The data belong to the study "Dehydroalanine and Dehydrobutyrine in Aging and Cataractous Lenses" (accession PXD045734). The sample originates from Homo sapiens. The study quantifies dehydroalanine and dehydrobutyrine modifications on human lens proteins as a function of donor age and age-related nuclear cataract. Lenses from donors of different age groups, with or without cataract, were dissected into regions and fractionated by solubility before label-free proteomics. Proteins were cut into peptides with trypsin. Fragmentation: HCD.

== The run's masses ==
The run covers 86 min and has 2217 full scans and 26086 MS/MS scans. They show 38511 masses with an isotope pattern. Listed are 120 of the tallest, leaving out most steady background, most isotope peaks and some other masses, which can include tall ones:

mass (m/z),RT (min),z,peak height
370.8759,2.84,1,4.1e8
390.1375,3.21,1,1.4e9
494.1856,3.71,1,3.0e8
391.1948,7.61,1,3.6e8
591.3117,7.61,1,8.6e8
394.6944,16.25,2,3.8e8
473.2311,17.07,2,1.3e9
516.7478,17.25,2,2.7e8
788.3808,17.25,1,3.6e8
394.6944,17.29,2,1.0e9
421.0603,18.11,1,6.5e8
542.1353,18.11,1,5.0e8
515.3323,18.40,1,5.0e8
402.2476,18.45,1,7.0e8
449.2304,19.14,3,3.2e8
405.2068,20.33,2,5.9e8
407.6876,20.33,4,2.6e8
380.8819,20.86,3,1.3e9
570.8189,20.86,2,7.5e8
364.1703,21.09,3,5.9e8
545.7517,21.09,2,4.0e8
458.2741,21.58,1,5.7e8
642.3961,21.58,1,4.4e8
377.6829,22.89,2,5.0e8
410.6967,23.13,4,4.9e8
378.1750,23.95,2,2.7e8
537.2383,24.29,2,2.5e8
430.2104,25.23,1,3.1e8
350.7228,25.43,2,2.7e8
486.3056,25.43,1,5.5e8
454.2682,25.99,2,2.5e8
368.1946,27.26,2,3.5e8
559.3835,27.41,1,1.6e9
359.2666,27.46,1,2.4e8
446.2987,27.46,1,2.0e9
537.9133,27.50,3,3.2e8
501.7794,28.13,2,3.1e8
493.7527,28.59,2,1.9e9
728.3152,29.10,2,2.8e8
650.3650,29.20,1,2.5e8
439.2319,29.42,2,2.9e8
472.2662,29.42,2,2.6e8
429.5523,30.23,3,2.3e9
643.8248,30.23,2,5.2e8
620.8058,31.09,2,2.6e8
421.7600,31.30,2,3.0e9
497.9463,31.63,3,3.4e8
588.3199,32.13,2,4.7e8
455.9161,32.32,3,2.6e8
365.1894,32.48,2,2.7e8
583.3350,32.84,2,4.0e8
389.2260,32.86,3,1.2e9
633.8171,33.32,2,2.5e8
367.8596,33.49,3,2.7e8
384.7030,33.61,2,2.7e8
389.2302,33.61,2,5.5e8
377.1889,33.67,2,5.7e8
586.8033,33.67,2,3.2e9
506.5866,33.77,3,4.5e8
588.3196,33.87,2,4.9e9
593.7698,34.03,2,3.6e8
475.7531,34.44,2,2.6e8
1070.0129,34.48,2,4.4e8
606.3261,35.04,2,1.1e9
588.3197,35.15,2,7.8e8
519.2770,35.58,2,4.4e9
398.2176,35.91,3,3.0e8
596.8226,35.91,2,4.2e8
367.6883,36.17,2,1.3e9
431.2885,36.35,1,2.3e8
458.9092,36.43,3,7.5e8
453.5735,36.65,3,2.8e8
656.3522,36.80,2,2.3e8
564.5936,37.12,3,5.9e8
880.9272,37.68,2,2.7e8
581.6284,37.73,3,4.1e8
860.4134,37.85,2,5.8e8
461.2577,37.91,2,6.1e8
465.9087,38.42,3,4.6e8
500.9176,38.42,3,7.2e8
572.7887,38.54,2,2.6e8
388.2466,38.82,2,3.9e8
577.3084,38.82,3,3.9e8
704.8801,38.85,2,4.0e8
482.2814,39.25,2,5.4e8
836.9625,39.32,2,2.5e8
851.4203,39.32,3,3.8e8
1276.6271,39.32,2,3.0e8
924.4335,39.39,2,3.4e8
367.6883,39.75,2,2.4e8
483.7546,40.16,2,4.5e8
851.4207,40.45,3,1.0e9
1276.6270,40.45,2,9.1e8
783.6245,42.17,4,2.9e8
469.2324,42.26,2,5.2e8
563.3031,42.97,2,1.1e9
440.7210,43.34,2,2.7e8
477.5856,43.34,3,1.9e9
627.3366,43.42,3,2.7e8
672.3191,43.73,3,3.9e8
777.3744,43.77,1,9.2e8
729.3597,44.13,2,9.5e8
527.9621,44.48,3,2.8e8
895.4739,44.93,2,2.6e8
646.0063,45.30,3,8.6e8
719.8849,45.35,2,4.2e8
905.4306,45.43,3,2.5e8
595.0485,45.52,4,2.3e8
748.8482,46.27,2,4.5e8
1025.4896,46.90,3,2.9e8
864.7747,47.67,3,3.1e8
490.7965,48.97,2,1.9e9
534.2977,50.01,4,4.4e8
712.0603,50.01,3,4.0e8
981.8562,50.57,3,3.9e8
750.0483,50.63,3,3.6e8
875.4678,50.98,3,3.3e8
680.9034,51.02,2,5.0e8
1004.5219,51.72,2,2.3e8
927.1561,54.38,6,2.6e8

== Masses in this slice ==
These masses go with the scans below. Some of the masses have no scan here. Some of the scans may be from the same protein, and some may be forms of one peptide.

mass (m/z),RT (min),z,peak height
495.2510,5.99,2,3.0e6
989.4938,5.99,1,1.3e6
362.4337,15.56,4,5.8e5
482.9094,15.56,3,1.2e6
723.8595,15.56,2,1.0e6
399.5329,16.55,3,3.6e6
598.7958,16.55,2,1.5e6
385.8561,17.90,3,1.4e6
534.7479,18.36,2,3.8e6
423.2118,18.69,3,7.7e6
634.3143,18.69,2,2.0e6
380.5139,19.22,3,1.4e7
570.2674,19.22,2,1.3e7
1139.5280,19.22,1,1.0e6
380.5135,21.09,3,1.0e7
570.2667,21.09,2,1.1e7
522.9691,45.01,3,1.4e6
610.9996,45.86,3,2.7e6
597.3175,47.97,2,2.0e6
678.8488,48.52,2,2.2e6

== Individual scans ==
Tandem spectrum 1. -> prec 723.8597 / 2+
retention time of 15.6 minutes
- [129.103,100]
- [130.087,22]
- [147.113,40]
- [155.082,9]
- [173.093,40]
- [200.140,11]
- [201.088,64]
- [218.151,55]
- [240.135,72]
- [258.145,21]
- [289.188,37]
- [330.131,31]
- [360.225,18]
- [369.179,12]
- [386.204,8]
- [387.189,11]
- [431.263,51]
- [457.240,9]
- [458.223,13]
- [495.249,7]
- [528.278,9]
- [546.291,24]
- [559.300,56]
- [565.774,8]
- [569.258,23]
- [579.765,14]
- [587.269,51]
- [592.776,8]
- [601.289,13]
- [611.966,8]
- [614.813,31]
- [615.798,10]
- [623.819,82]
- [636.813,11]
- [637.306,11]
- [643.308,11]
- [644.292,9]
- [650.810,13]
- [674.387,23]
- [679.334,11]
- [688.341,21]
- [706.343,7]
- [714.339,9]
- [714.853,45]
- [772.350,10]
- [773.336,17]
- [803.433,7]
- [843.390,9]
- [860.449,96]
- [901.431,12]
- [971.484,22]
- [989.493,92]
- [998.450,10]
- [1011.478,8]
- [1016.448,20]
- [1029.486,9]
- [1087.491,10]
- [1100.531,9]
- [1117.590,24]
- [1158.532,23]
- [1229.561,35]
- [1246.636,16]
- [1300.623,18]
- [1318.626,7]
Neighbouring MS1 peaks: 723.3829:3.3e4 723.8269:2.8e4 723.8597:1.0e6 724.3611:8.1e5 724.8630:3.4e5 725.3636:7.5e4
Peak identities: 147.11 -> y1, 218.15 -> y2, 289.19 -> y3, 360.23 -> y4, 431.26 -> y5, 546.29 -> y6, 674.39 -> y7, 803.43 -> y8, 860.45 -> y9, 989.49 -> y10, 495.25 -> y10++, 1117.59 -> y11, 559.30 -> y11++, 1246.64 -> y12, 623.82 -> y12++, 688.34 -> y13++, 201.09 -> b2, 330.13 -> b3, 458.22 -> b4, 587.27 -> b5, 644.29 -> b6, 773.34 -> b7, 901.43 -> b8, 1016.45 -> b9, 1087.49 -> b10, 1158.53 -> b11, 579.77 -> b11++, 1229.56 -> b12, 1300.62 -> b13, 650.81 -> b13++, 129.10 -> y1-H2O, 130.09 -> y1-NH3, 200.14 -> y2-H2O, 528.28 -> y6-H2O, 971.48 -> y10-H2O, 614.81 -> y12-H2O++, 679.33 -> y13-H2O++, 569.26 -> b5-H2O, 998.45 -> b9-H2O, 173.09 -> a2, 714.85 -> prec-H2O++, 240.14 -> int. EK-H2O, 258.15 -> int. EK, 369.18 -> int. EEK-H2O, 386.20 -> int. KDAA, 387.19 -> int. EEK
Peptide candidates:
#1 AEEKEGEKDAAAAK (prob. 99%)

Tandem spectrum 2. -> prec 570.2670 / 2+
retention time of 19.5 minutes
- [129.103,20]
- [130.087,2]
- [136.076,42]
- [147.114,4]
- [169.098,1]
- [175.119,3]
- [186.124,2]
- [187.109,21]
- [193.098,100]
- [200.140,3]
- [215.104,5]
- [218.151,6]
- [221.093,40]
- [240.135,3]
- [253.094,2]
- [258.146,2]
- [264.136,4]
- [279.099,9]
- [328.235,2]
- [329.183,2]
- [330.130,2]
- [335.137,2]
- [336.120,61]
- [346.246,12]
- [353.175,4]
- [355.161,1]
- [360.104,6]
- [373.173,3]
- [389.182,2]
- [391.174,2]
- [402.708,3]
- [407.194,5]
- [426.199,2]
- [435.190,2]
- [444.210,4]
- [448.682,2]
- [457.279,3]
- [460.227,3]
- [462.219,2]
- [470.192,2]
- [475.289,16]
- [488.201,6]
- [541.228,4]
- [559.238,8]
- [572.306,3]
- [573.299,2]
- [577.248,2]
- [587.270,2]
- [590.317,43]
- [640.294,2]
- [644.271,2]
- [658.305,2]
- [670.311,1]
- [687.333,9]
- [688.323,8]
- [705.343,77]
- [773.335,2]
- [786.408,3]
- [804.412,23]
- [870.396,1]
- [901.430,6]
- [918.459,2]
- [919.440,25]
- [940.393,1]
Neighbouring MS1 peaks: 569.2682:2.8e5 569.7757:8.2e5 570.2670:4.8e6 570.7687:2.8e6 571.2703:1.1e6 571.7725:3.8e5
Peak identities: 147.11 -> y1, 218.15 -> y2, 346.25 -> y3, 475.29 -> y4, 590.32 -> y5, 705.34 -> y6, 353.18 -> y6++, 804.41 -> y7, 402.71 -> y7++, 919.44 -> y8, 460.23 -> y8++, 221.09 -> b2, 336.12 -> b3, 435.19 -> b4, 129.10 -> y1-H2O, 130.09 -> y1-NH3, 200.14 -> y2-H2O, 328.24 -> y3-H2O, 457.28 -> y4-H2O, 572.31 -> y5-H2O, 687.33 -> y6-H2O, 688.32 -> y6-NH3, 786.41 -> y7-H2O, 901.43 -> y8-H2O, 193.10 -> a2, 407.19 -> a4, 187.11 -> int. N(deam)V-CO, 215.10 -> int. N(deam)V, 240.14 -> int. EK-H2O, 258.15 -> int. EK, 279.10 -> int. YN(deam), 329.18 -> int. EKA, 330.13 -> int. N(deam)VN(deam), 355.16 -> int. DEK-H2O, 360.10 -> int. N(deam)DE, 373.17 -> int. DEK, 444.21 -> int. DEKA, 488.20 -> int. N(deam)DEK, 136.08 -> Imm-Y
Peptide candidates:
#1 GYN(deam)VN(deam)DEKAK (prob. 99%)

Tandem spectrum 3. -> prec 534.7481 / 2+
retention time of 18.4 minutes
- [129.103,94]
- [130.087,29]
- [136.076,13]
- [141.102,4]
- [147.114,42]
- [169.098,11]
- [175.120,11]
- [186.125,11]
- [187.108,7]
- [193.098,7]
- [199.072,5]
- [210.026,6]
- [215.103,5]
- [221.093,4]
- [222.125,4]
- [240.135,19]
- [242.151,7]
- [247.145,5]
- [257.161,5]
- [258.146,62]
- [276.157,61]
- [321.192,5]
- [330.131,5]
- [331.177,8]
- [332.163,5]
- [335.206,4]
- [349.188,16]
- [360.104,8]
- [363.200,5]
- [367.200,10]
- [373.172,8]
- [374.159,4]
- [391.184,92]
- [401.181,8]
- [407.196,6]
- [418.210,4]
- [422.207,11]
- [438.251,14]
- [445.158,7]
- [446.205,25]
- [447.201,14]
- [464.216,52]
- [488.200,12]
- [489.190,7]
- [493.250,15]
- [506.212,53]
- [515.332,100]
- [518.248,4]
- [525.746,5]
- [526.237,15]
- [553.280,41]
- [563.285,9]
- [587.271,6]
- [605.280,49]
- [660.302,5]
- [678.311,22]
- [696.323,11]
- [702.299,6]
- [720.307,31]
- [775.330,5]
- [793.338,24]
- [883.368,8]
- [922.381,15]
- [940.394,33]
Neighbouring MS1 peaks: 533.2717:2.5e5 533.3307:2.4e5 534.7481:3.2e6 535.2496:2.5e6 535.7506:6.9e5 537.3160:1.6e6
Peak identities: 147.11 -> y1, 276.16 -> y2, 391.18 -> y3, 506.21 -> y4, 605.28 -> y5, 720.31 -> y6, 883.37 -> y7, 940.39 -> y8, 186.13 -> b2, 349.19 -> b3, 464.22 -> b4, 563.29 -> b5, 678.31 -> b6, 793.34 -> b7, 922.38 -> b8, 129.10 -> y1-H2O, 130.09 -> y1-NH3, 258.15 -> y2-H2O, 373.17 -> y3-H2O, 374.16 -> y3-NH3, 488.20 -> y4-H2O, 587.27 -> y5-H2O, 702.30 -> y6-H2O, 169.10 -> b2-NH3, 331.18 -> b3-H2O, 332.16 -> b3-NH3, 446.21 -> b4-H2O, 660.30 -> b6-H2O, 775.33 -> b7-H2O, 321.19 -> a3, 525.75 -> prec-H2O++, 526.24 -> prec-NH3++, 187.11 -> int. N(deam)V-CO, 193.10 -> int. GY-CO, 215.10 -> int. N(deam)V, 221.09 -> int. GY, 330.13 -> int. N(deam)VN(deam), 360.10 -> int. N(deam)DE, 445.16 -> int. N(deam)VN(deam)D, 136.08 -> Imm-Y
Peptide candidates:
#1 KGYN(deam)VN(deam)DEK (prob. 99%)

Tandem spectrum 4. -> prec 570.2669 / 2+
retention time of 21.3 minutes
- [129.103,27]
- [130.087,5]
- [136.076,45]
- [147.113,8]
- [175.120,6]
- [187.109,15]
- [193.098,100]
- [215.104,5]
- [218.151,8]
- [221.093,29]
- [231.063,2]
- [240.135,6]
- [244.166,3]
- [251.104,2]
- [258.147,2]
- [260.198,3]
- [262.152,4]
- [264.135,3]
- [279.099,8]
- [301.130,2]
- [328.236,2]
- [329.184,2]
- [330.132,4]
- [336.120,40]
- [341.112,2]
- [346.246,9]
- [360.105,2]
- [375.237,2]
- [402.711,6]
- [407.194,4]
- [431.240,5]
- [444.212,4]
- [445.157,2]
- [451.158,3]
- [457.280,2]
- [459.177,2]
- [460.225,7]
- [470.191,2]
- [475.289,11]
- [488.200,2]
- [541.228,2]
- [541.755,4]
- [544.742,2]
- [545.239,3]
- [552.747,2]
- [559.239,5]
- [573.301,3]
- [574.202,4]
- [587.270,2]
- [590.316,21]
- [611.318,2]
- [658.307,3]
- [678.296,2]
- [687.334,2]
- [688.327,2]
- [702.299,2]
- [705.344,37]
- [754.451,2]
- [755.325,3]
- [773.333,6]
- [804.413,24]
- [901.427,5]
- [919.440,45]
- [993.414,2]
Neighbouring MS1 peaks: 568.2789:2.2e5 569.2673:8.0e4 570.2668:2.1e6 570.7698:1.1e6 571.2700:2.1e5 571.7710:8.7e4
Same precursor as scan 2, but 2 min later. The peaks in common include that scan's y3, y4, y5, y6, y7, y7++, y8 and y8++.
Peak identities: 147.11 -> y1, 218.15 -> y2, 346.25 -> y3, 475.29 -> y4, 590.32 -> y5, 705.34 -> y6, 804.41 -> y7, 402.71 -> y7++, 919.44 -> y8, 460.23 -> y8++, 541.76 -> y9++, 221.09 -> b2, 336.12 -> b3, 993.41 -> b9, 129.10 -> y1-H2O, 130.09 -> y1-NH3, 328.24 -> y3-H2O, 457.28 -> y4-H2O, 687.33 -> y6-H2O, 901.43 -> y8-H2O, 193.10 -> a2, 187.11 -> int. N(deam)V-CO, 215.10 -> int. N(deam)V, 231.06 -> int. N(deam)D, 240.14 -> int. EK-H2O, 251.10 -> int. YN(deam)-CO, 258.15 -> int. EK, 279.10 -> int. YN(deam), 329.18 -> int. EKA, 330.13 -> int. N(deam)VN(deam), 360.11 -> int. N(deam)DE, 444.21 -> int. DEKA, 445.16 -> int. N(deam)VN(deam)D, 459.18 -> int. VN(deam)DE, 488.20 -> int. N(deam)DEK, 136.08 -> Imm-Y
Peptide candidates:
#1 GYN(deam)VN(deam)DEKAK (prob. 99%)

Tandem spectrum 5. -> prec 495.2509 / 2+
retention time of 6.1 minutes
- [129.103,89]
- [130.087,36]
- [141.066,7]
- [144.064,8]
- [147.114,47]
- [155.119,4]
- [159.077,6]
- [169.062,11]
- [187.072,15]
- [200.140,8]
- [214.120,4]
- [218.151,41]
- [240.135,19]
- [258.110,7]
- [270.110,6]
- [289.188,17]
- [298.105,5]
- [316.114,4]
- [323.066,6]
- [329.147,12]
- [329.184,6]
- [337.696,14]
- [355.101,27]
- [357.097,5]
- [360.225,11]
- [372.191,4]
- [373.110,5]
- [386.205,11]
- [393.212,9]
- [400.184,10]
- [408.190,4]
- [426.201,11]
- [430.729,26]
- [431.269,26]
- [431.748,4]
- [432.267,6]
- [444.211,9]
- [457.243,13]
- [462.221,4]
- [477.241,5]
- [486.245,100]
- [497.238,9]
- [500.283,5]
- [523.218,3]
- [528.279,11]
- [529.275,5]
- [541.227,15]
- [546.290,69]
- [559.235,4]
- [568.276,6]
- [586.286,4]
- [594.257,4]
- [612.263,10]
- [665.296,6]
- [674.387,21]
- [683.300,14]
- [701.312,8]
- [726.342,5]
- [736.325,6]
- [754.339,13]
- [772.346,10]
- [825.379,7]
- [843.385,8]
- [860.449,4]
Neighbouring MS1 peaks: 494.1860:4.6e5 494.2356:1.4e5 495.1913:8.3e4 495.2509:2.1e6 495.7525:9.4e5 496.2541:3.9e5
Against scan 1, this peptide measures about 457.22 Da lighter. The peaks in common include that scan's y1, y2, y3, y4, y6, y7 and y9. Shifted by that mass: that scan's b6 to 187.07 (b2 here), b7 to 316.11 (b3 here), b8 to 444.21 (b4 here), b9 to 559.24 (b5 here), b11 to 701.31 (b7 here).
Peak identities: 147.11 -> y1, 218.15 -> y2, 289.19 -> y3, 360.23 -> y4, 546.29 -> y6, 674.39 -> y7, 337.70 -> y7++, 860.45 -> y9, 430.73 -> y9++, 187.07 -> b2, 316.11 -> b3, 444.21 -> b4, 559.24 -> b5, 701.31 -> b7, 772.35 -> b8, 843.39 -> b9, 129.10 -> y1-H2O, 130.09 -> y1-NH3, 200.14 -> y2-H2O, 528.28 -> y6-H2O, 329.18 -> y7-NH3++, 393.21 -> y8-H2O++, 169.06 -> b2-H2O, 298.11 -> b3-H2O, 426.20 -> b4-H2O, 541.23 -> b5-H2O, 612.26 -> b6-H2O, 683.30 -> b7-H2O, 754.34 -> b8-H2O, 825.38 -> b9-H2O, 159.08 -> a2, 486.25 -> prec-H2O++, 214.12 -> int. AAA, 258.11 -> int. DAA, 329.15 -> int. DAAA, 386.21 -> int. KDAA
Peptide candidates:
#1 EGEKDAAAAK (prob. 99%)

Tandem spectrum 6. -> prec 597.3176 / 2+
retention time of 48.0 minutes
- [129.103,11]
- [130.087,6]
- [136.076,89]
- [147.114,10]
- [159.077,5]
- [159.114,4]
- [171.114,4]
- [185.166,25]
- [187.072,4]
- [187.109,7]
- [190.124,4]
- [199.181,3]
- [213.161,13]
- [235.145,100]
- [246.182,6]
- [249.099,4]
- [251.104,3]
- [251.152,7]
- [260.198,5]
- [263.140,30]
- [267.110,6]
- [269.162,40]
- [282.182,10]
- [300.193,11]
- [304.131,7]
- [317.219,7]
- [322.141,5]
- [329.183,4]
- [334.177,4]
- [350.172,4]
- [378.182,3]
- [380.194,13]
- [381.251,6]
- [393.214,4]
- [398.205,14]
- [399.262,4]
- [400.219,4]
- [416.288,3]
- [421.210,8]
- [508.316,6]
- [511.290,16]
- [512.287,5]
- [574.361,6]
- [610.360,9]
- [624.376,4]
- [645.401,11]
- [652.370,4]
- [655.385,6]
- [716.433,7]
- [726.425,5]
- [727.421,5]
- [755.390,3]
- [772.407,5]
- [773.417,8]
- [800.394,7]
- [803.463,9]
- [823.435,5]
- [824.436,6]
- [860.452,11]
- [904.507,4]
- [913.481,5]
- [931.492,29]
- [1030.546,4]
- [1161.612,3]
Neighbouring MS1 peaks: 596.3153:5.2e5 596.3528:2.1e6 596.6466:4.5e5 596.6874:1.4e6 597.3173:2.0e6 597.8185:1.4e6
Peak identities: 269.16 -> y2, 398.21 -> y3, 511.29 -> y4, 610.36 -> y5, 773.42 -> y6, 860.45 -> y7, 931.49 -> y8, 263.14 -> b2, 334.18 -> b3, 421.21 -> b4, 251.15 -> y2-H2O, 380.19 -> y3-H2O, 913.48 -> y8-H2O, 235.15 -> a2, 393.21 -> a4, 159.08 -> int. AS, 171.11 -> int. VA, 185.17 -> int. VL-CO, 213.16 -> int. VL, 249.10 -> int. EH-H2O, 251.10 -> int. SY, 267.11 -> int. EH, 304.13 -> int. ASY-H2O, 322.14 -> int. ASY, 350.17 -> int. SYV, 136.08 -> Imm-Y
Peptide candidates:
#1 YVASYVLEHL (prob. 99%)

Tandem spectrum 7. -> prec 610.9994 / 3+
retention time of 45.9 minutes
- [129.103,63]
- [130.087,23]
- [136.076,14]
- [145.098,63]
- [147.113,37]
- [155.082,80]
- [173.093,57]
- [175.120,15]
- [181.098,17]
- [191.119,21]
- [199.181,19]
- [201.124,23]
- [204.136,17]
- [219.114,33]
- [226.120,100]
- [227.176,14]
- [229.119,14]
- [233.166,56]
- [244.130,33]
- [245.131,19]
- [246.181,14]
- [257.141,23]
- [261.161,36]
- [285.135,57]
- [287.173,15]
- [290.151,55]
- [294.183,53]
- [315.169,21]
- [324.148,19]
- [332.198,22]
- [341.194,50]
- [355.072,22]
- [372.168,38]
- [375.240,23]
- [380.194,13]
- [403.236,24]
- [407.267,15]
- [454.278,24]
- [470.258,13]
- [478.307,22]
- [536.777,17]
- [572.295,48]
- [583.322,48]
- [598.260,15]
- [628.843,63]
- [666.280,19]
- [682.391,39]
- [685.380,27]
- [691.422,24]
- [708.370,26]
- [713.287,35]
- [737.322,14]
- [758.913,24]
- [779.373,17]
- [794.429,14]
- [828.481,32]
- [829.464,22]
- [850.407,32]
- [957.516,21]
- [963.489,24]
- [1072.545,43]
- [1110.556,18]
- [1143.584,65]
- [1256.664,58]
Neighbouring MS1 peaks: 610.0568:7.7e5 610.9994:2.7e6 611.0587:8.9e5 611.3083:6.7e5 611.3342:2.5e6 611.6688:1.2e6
Peak identities: 147.11 -> y1, 294.18 -> y2, 407.27 -> y3, 204.14 -> y3++, 478.31 -> y4, 691.42 -> y6, 828.48 -> y7, 957.52 -> y8, 1072.55 -> y9, 536.78 -> y9++, 1143.58 -> y10, 572.30 -> y10++, 1256.66 -> y11, 628.84 -> y11++, 685.38 -> y12++, 758.91 -> y13++, 794.43 -> y14++, 173.09 -> b2, 244.13 -> b3, 315.17 -> b4, 129.10 -> y1-H2O, 130.09 -> y1-NH3, 470.26 -> y8-H2O++, 155.08 -> b2-H2O, 226.12 -> b3-H2O, 145.10 -> a2, 287.17 -> a4, 191.12 -> int. AF-CO, 199.18 -> int. IL-CO, 219.11 -> int. AF, 227.18 -> int. IL, 233.17 -> int. FI-CO, 261.16 -> int. FI, 290.15 -> int. AAF, 332.20 -> int. AFI, 403.24 -> int. AAFI
Peptide candidates:
#1 ATAAFILAN(deam)EHNVALFK (prob. 98%)

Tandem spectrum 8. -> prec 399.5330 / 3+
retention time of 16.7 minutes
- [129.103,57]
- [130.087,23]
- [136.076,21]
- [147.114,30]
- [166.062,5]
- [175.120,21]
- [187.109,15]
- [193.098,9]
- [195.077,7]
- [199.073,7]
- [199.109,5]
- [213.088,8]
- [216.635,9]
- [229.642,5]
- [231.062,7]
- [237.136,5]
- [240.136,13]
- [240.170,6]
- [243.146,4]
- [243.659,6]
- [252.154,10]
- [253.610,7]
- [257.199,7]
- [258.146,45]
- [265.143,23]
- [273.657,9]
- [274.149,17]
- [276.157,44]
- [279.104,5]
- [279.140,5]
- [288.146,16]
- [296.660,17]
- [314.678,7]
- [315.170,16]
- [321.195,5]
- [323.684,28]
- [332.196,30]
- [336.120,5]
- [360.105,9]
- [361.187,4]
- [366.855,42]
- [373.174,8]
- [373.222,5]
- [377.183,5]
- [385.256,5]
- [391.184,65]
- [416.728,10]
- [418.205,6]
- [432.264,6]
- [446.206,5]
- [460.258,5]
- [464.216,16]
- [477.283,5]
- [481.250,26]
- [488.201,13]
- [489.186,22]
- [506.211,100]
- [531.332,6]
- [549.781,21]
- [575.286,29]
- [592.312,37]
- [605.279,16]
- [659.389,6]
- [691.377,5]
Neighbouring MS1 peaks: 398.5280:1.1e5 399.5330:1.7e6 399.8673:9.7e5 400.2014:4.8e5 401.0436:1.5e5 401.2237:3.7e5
Against scan 3, the neutral mass is about 128.10 Da heavier. Recurring here: that scan's y1, y2, y3, y4 and y5. Moved by the same mass: scan 3's b3 to 477.28 (b4 here), b4 to 592.31 (b5 here), b5 to 691.38 (b6 here).
Peak identities: 147.11 -> y1, 276.16 -> y2, 391.18 -> y3, 506.21 -> y4, 253.61 -> y4++, 605.28 -> y5, 257.20 -> b2, 129.10 -> b2++, 477.28 -> b4, 592.31 -> b5, 296.66 -> b5++, 691.38 -> b6, 130.09 -> y1-NH3, 258.15 -> y2-H2O, 373.17 -> y3-H2O, 488.20 -> y4-H2O, 489.19 -> y4-NH3, 240.17 -> b2-NH3, 460.26 -> b4-NH3, 575.29 -> b5-NH3, 288.15 -> b5-NH3++, 231.06 -> int. N(deam)D, 336.12 -> int. GYN(deam), 360.11 -> int. N(deam)DE, 464.22 -> int. KGYN(deam), 136.08 -> Imm-Y
Peptide candidates:
#1 KKGYN(deam)VN(deam)DEK (prob. 98%)

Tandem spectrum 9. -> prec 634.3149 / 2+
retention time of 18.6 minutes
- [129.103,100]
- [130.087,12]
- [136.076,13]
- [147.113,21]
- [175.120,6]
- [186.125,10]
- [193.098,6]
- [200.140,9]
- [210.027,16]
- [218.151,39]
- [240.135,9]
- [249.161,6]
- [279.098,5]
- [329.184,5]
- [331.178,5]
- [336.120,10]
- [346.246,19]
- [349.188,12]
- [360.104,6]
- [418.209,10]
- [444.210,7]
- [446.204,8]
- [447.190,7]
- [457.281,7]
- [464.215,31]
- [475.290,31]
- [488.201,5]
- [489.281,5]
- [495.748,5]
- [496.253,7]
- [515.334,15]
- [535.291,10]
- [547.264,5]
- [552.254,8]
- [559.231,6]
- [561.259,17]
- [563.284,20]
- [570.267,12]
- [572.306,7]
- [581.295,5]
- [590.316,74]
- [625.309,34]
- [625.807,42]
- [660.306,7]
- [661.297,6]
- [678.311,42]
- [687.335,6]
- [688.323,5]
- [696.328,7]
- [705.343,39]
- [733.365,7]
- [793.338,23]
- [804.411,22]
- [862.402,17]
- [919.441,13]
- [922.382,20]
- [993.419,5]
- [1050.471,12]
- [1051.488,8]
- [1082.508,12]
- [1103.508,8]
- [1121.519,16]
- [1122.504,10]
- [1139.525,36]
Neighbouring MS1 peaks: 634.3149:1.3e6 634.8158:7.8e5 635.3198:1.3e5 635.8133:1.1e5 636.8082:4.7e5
Relative to scan 2, this peptide measures about 128.10 Da heavier. Recurring here: scan 2's y1, y2, y3, y4, y5, y6, y7 and y8. Moved by the same mass: that scan's b2 to 349.19 (b3 here), b3 to 464.22 (b4 here), b4 to 563.28 (b5 here).
Peak identities: 147.11 -> y1, 218.15 -> y2, 346.25 -> y3, 475.29 -> y4, 590.32 -> y5, 705.34 -> y6, 804.41 -> y7, 919.44 -> y8, 1082.51 -> y9, 1139.53 -> y10, 570.27 -> y10++, 186.13 -> b2, 349.19 -> b3, 464.22 -> b4, 563.28 -> b5, 678.31 -> b6, 793.34 -> b7, 922.38 -> b8, 1050.47 -> b9, 1121.52 -> b10, 561.26 -> b10++, 129.10 -> y1-H2O, 130.09 -> y1-NH3, 200.14 -> y2-H2O, 457.28 -> y4-H2O, 572.31 -> y5-H2O, 687.34 -> y6-H2O, 688.32 -> y6-NH3, 1122.50 -> y10-NH3, 331.18 -> b3-H2O, 446.20 -> b4-H2O, 447.19 -> b4-NH3, 660.31 -> b6-H2O, 1103.51 -> b10-H2O, 552.25 -> b10-H2O++, 535.29 -> a5, 625.31 -> prec-H2O++, 625.81 -> prec-NH3++, 279.10 -> int. YN(deam), 329.18 -> int. EKA, 336.12 -> int. GYN(deam), 360.10 -> int. N(deam)DE, 444.21 -> int. DEKA, 488.20 -> int. N(deam)DEK, 136.08 -> Imm-Y
Peptide candidates:
#1 KGYN(deam)VN(deam)DEKAK (prob. 99%)

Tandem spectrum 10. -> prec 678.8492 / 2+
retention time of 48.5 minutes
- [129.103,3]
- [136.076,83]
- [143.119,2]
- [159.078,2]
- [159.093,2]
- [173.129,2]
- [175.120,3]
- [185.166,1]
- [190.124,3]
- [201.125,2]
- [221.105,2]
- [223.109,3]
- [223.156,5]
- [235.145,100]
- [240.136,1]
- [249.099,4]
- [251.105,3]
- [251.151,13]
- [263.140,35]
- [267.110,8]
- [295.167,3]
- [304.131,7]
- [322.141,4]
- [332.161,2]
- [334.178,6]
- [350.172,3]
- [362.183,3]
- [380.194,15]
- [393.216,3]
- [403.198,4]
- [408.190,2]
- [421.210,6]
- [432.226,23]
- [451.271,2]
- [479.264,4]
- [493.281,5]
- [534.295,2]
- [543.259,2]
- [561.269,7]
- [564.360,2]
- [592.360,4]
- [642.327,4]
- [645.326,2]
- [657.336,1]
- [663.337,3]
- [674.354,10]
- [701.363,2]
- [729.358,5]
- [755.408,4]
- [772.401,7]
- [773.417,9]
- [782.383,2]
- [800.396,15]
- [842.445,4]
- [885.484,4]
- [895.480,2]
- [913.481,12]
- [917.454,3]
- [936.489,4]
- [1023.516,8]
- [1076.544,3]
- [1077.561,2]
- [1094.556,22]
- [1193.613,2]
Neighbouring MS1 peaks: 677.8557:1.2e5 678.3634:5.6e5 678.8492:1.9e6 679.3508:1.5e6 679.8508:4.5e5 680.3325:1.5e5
Relative to scan 6, the neutral mass is about 163.06 Da heavier. Recurring here: scan 6's b2, b3 and b4. Shifted by that mass: scan 6's y2 to 432.23 (y3 here), y3 to 561.27 (y4 here), y4 to 674.35 (y5 here), y5 to 773.42 (y6 here), y6 to 936.49 (y7 here).
Peak identities: 295.17 -> y2, 432.23 -> y3, 561.27 -> y4, 674.35 -> y5, 773.42 -> y6, 936.49 -> y7, 1023.52 -> y8, 1094.56 -> y9, 263.14 -> b2, 334.18 -> b3, 421.21 -> b4, 543.26 -> y4-H2O, 755.41 -> y6-H2O, 1076.54 -> y9-H2O, 403.20 -> b4-H2O, 235.15 -> a2, 393.22 -> a4, 159.08 -> int. AS, 223.11 -> int. SY-CO, 223.16 -> int. HL-CO, 249.10 -> int. EH-H2O, 251.11 -> int. SY, 251.15 -> int. HL, 267.11 -> int. EH, 304.13 -> int. ASY-H2O, 322.14 -> int. ASY, 332.16 -> int. SYV-H2O, 350.17 -> int. SYV, 362.18 -> int. LEH-H2O, 380.19 -> int. LEH, 479.26 -> int. VLEH, 493.28 -> int. LEHL, 136.08 -> Imm-Y
Peptide candidates:
#1 YVASYVLEHLY (prob. 99%)

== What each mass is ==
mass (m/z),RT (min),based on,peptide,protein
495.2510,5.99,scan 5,EGEKDAAAAK,BASP1
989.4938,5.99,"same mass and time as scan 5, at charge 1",EGEKDAAAAK,BASP1
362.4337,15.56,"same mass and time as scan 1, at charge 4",AEEKEGEKDAAAAK,BASP1
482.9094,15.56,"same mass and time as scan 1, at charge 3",AEEKEGEKDAAAAK,BASP1
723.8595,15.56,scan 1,AEEKEGEKDAAAAK,BASP1
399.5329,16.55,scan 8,KKGYN(deam)VN(deam)DEK,BASP1
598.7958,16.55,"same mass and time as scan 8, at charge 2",KKGYN(deam)VN(deam)DEK,BASP1
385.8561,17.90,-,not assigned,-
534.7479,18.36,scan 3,KGYN(deam)VN(deam)DEK,BASP1
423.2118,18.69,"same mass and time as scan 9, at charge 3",KGYN(deam)VN(deam)DEKAK,BASP1
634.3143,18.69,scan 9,KGYN(deam)VN(deam)DEKAK,BASP1
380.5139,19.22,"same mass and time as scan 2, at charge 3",GYN(deam)VN(deam)DEKAK,BASP1
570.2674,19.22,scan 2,GYN(deam)VN(deam)DEKAK,BASP1
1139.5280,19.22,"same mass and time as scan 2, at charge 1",GYN(deam)VN(deam)DEKAK,BASP1
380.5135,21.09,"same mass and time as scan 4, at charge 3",GYN(deam)VN(deam)DEKAK,BASP1
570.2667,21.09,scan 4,GYN(deam)VN(deam)DEKAK,BASP1
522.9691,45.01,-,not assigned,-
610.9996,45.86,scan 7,ATAAFILAN(deam)EHNVALFK,IPO5
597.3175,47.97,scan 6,YVASYVLEHL,CPB1
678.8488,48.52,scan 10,YVASYVLEHLY,CPB1

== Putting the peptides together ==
- Scans 1, 2, 3, 4, 5, 8 and 9: 6 peptides of Brain acid soluble protein 1 (BASP1, P80723). These scans cover residues 9-20 and 66-79 of its 227 residues.
- Scans 6 and 10: 2 peptides of Carboxypeptidase B (CPB1, P15086). These scans cover residues 407-417 of its 417 residues.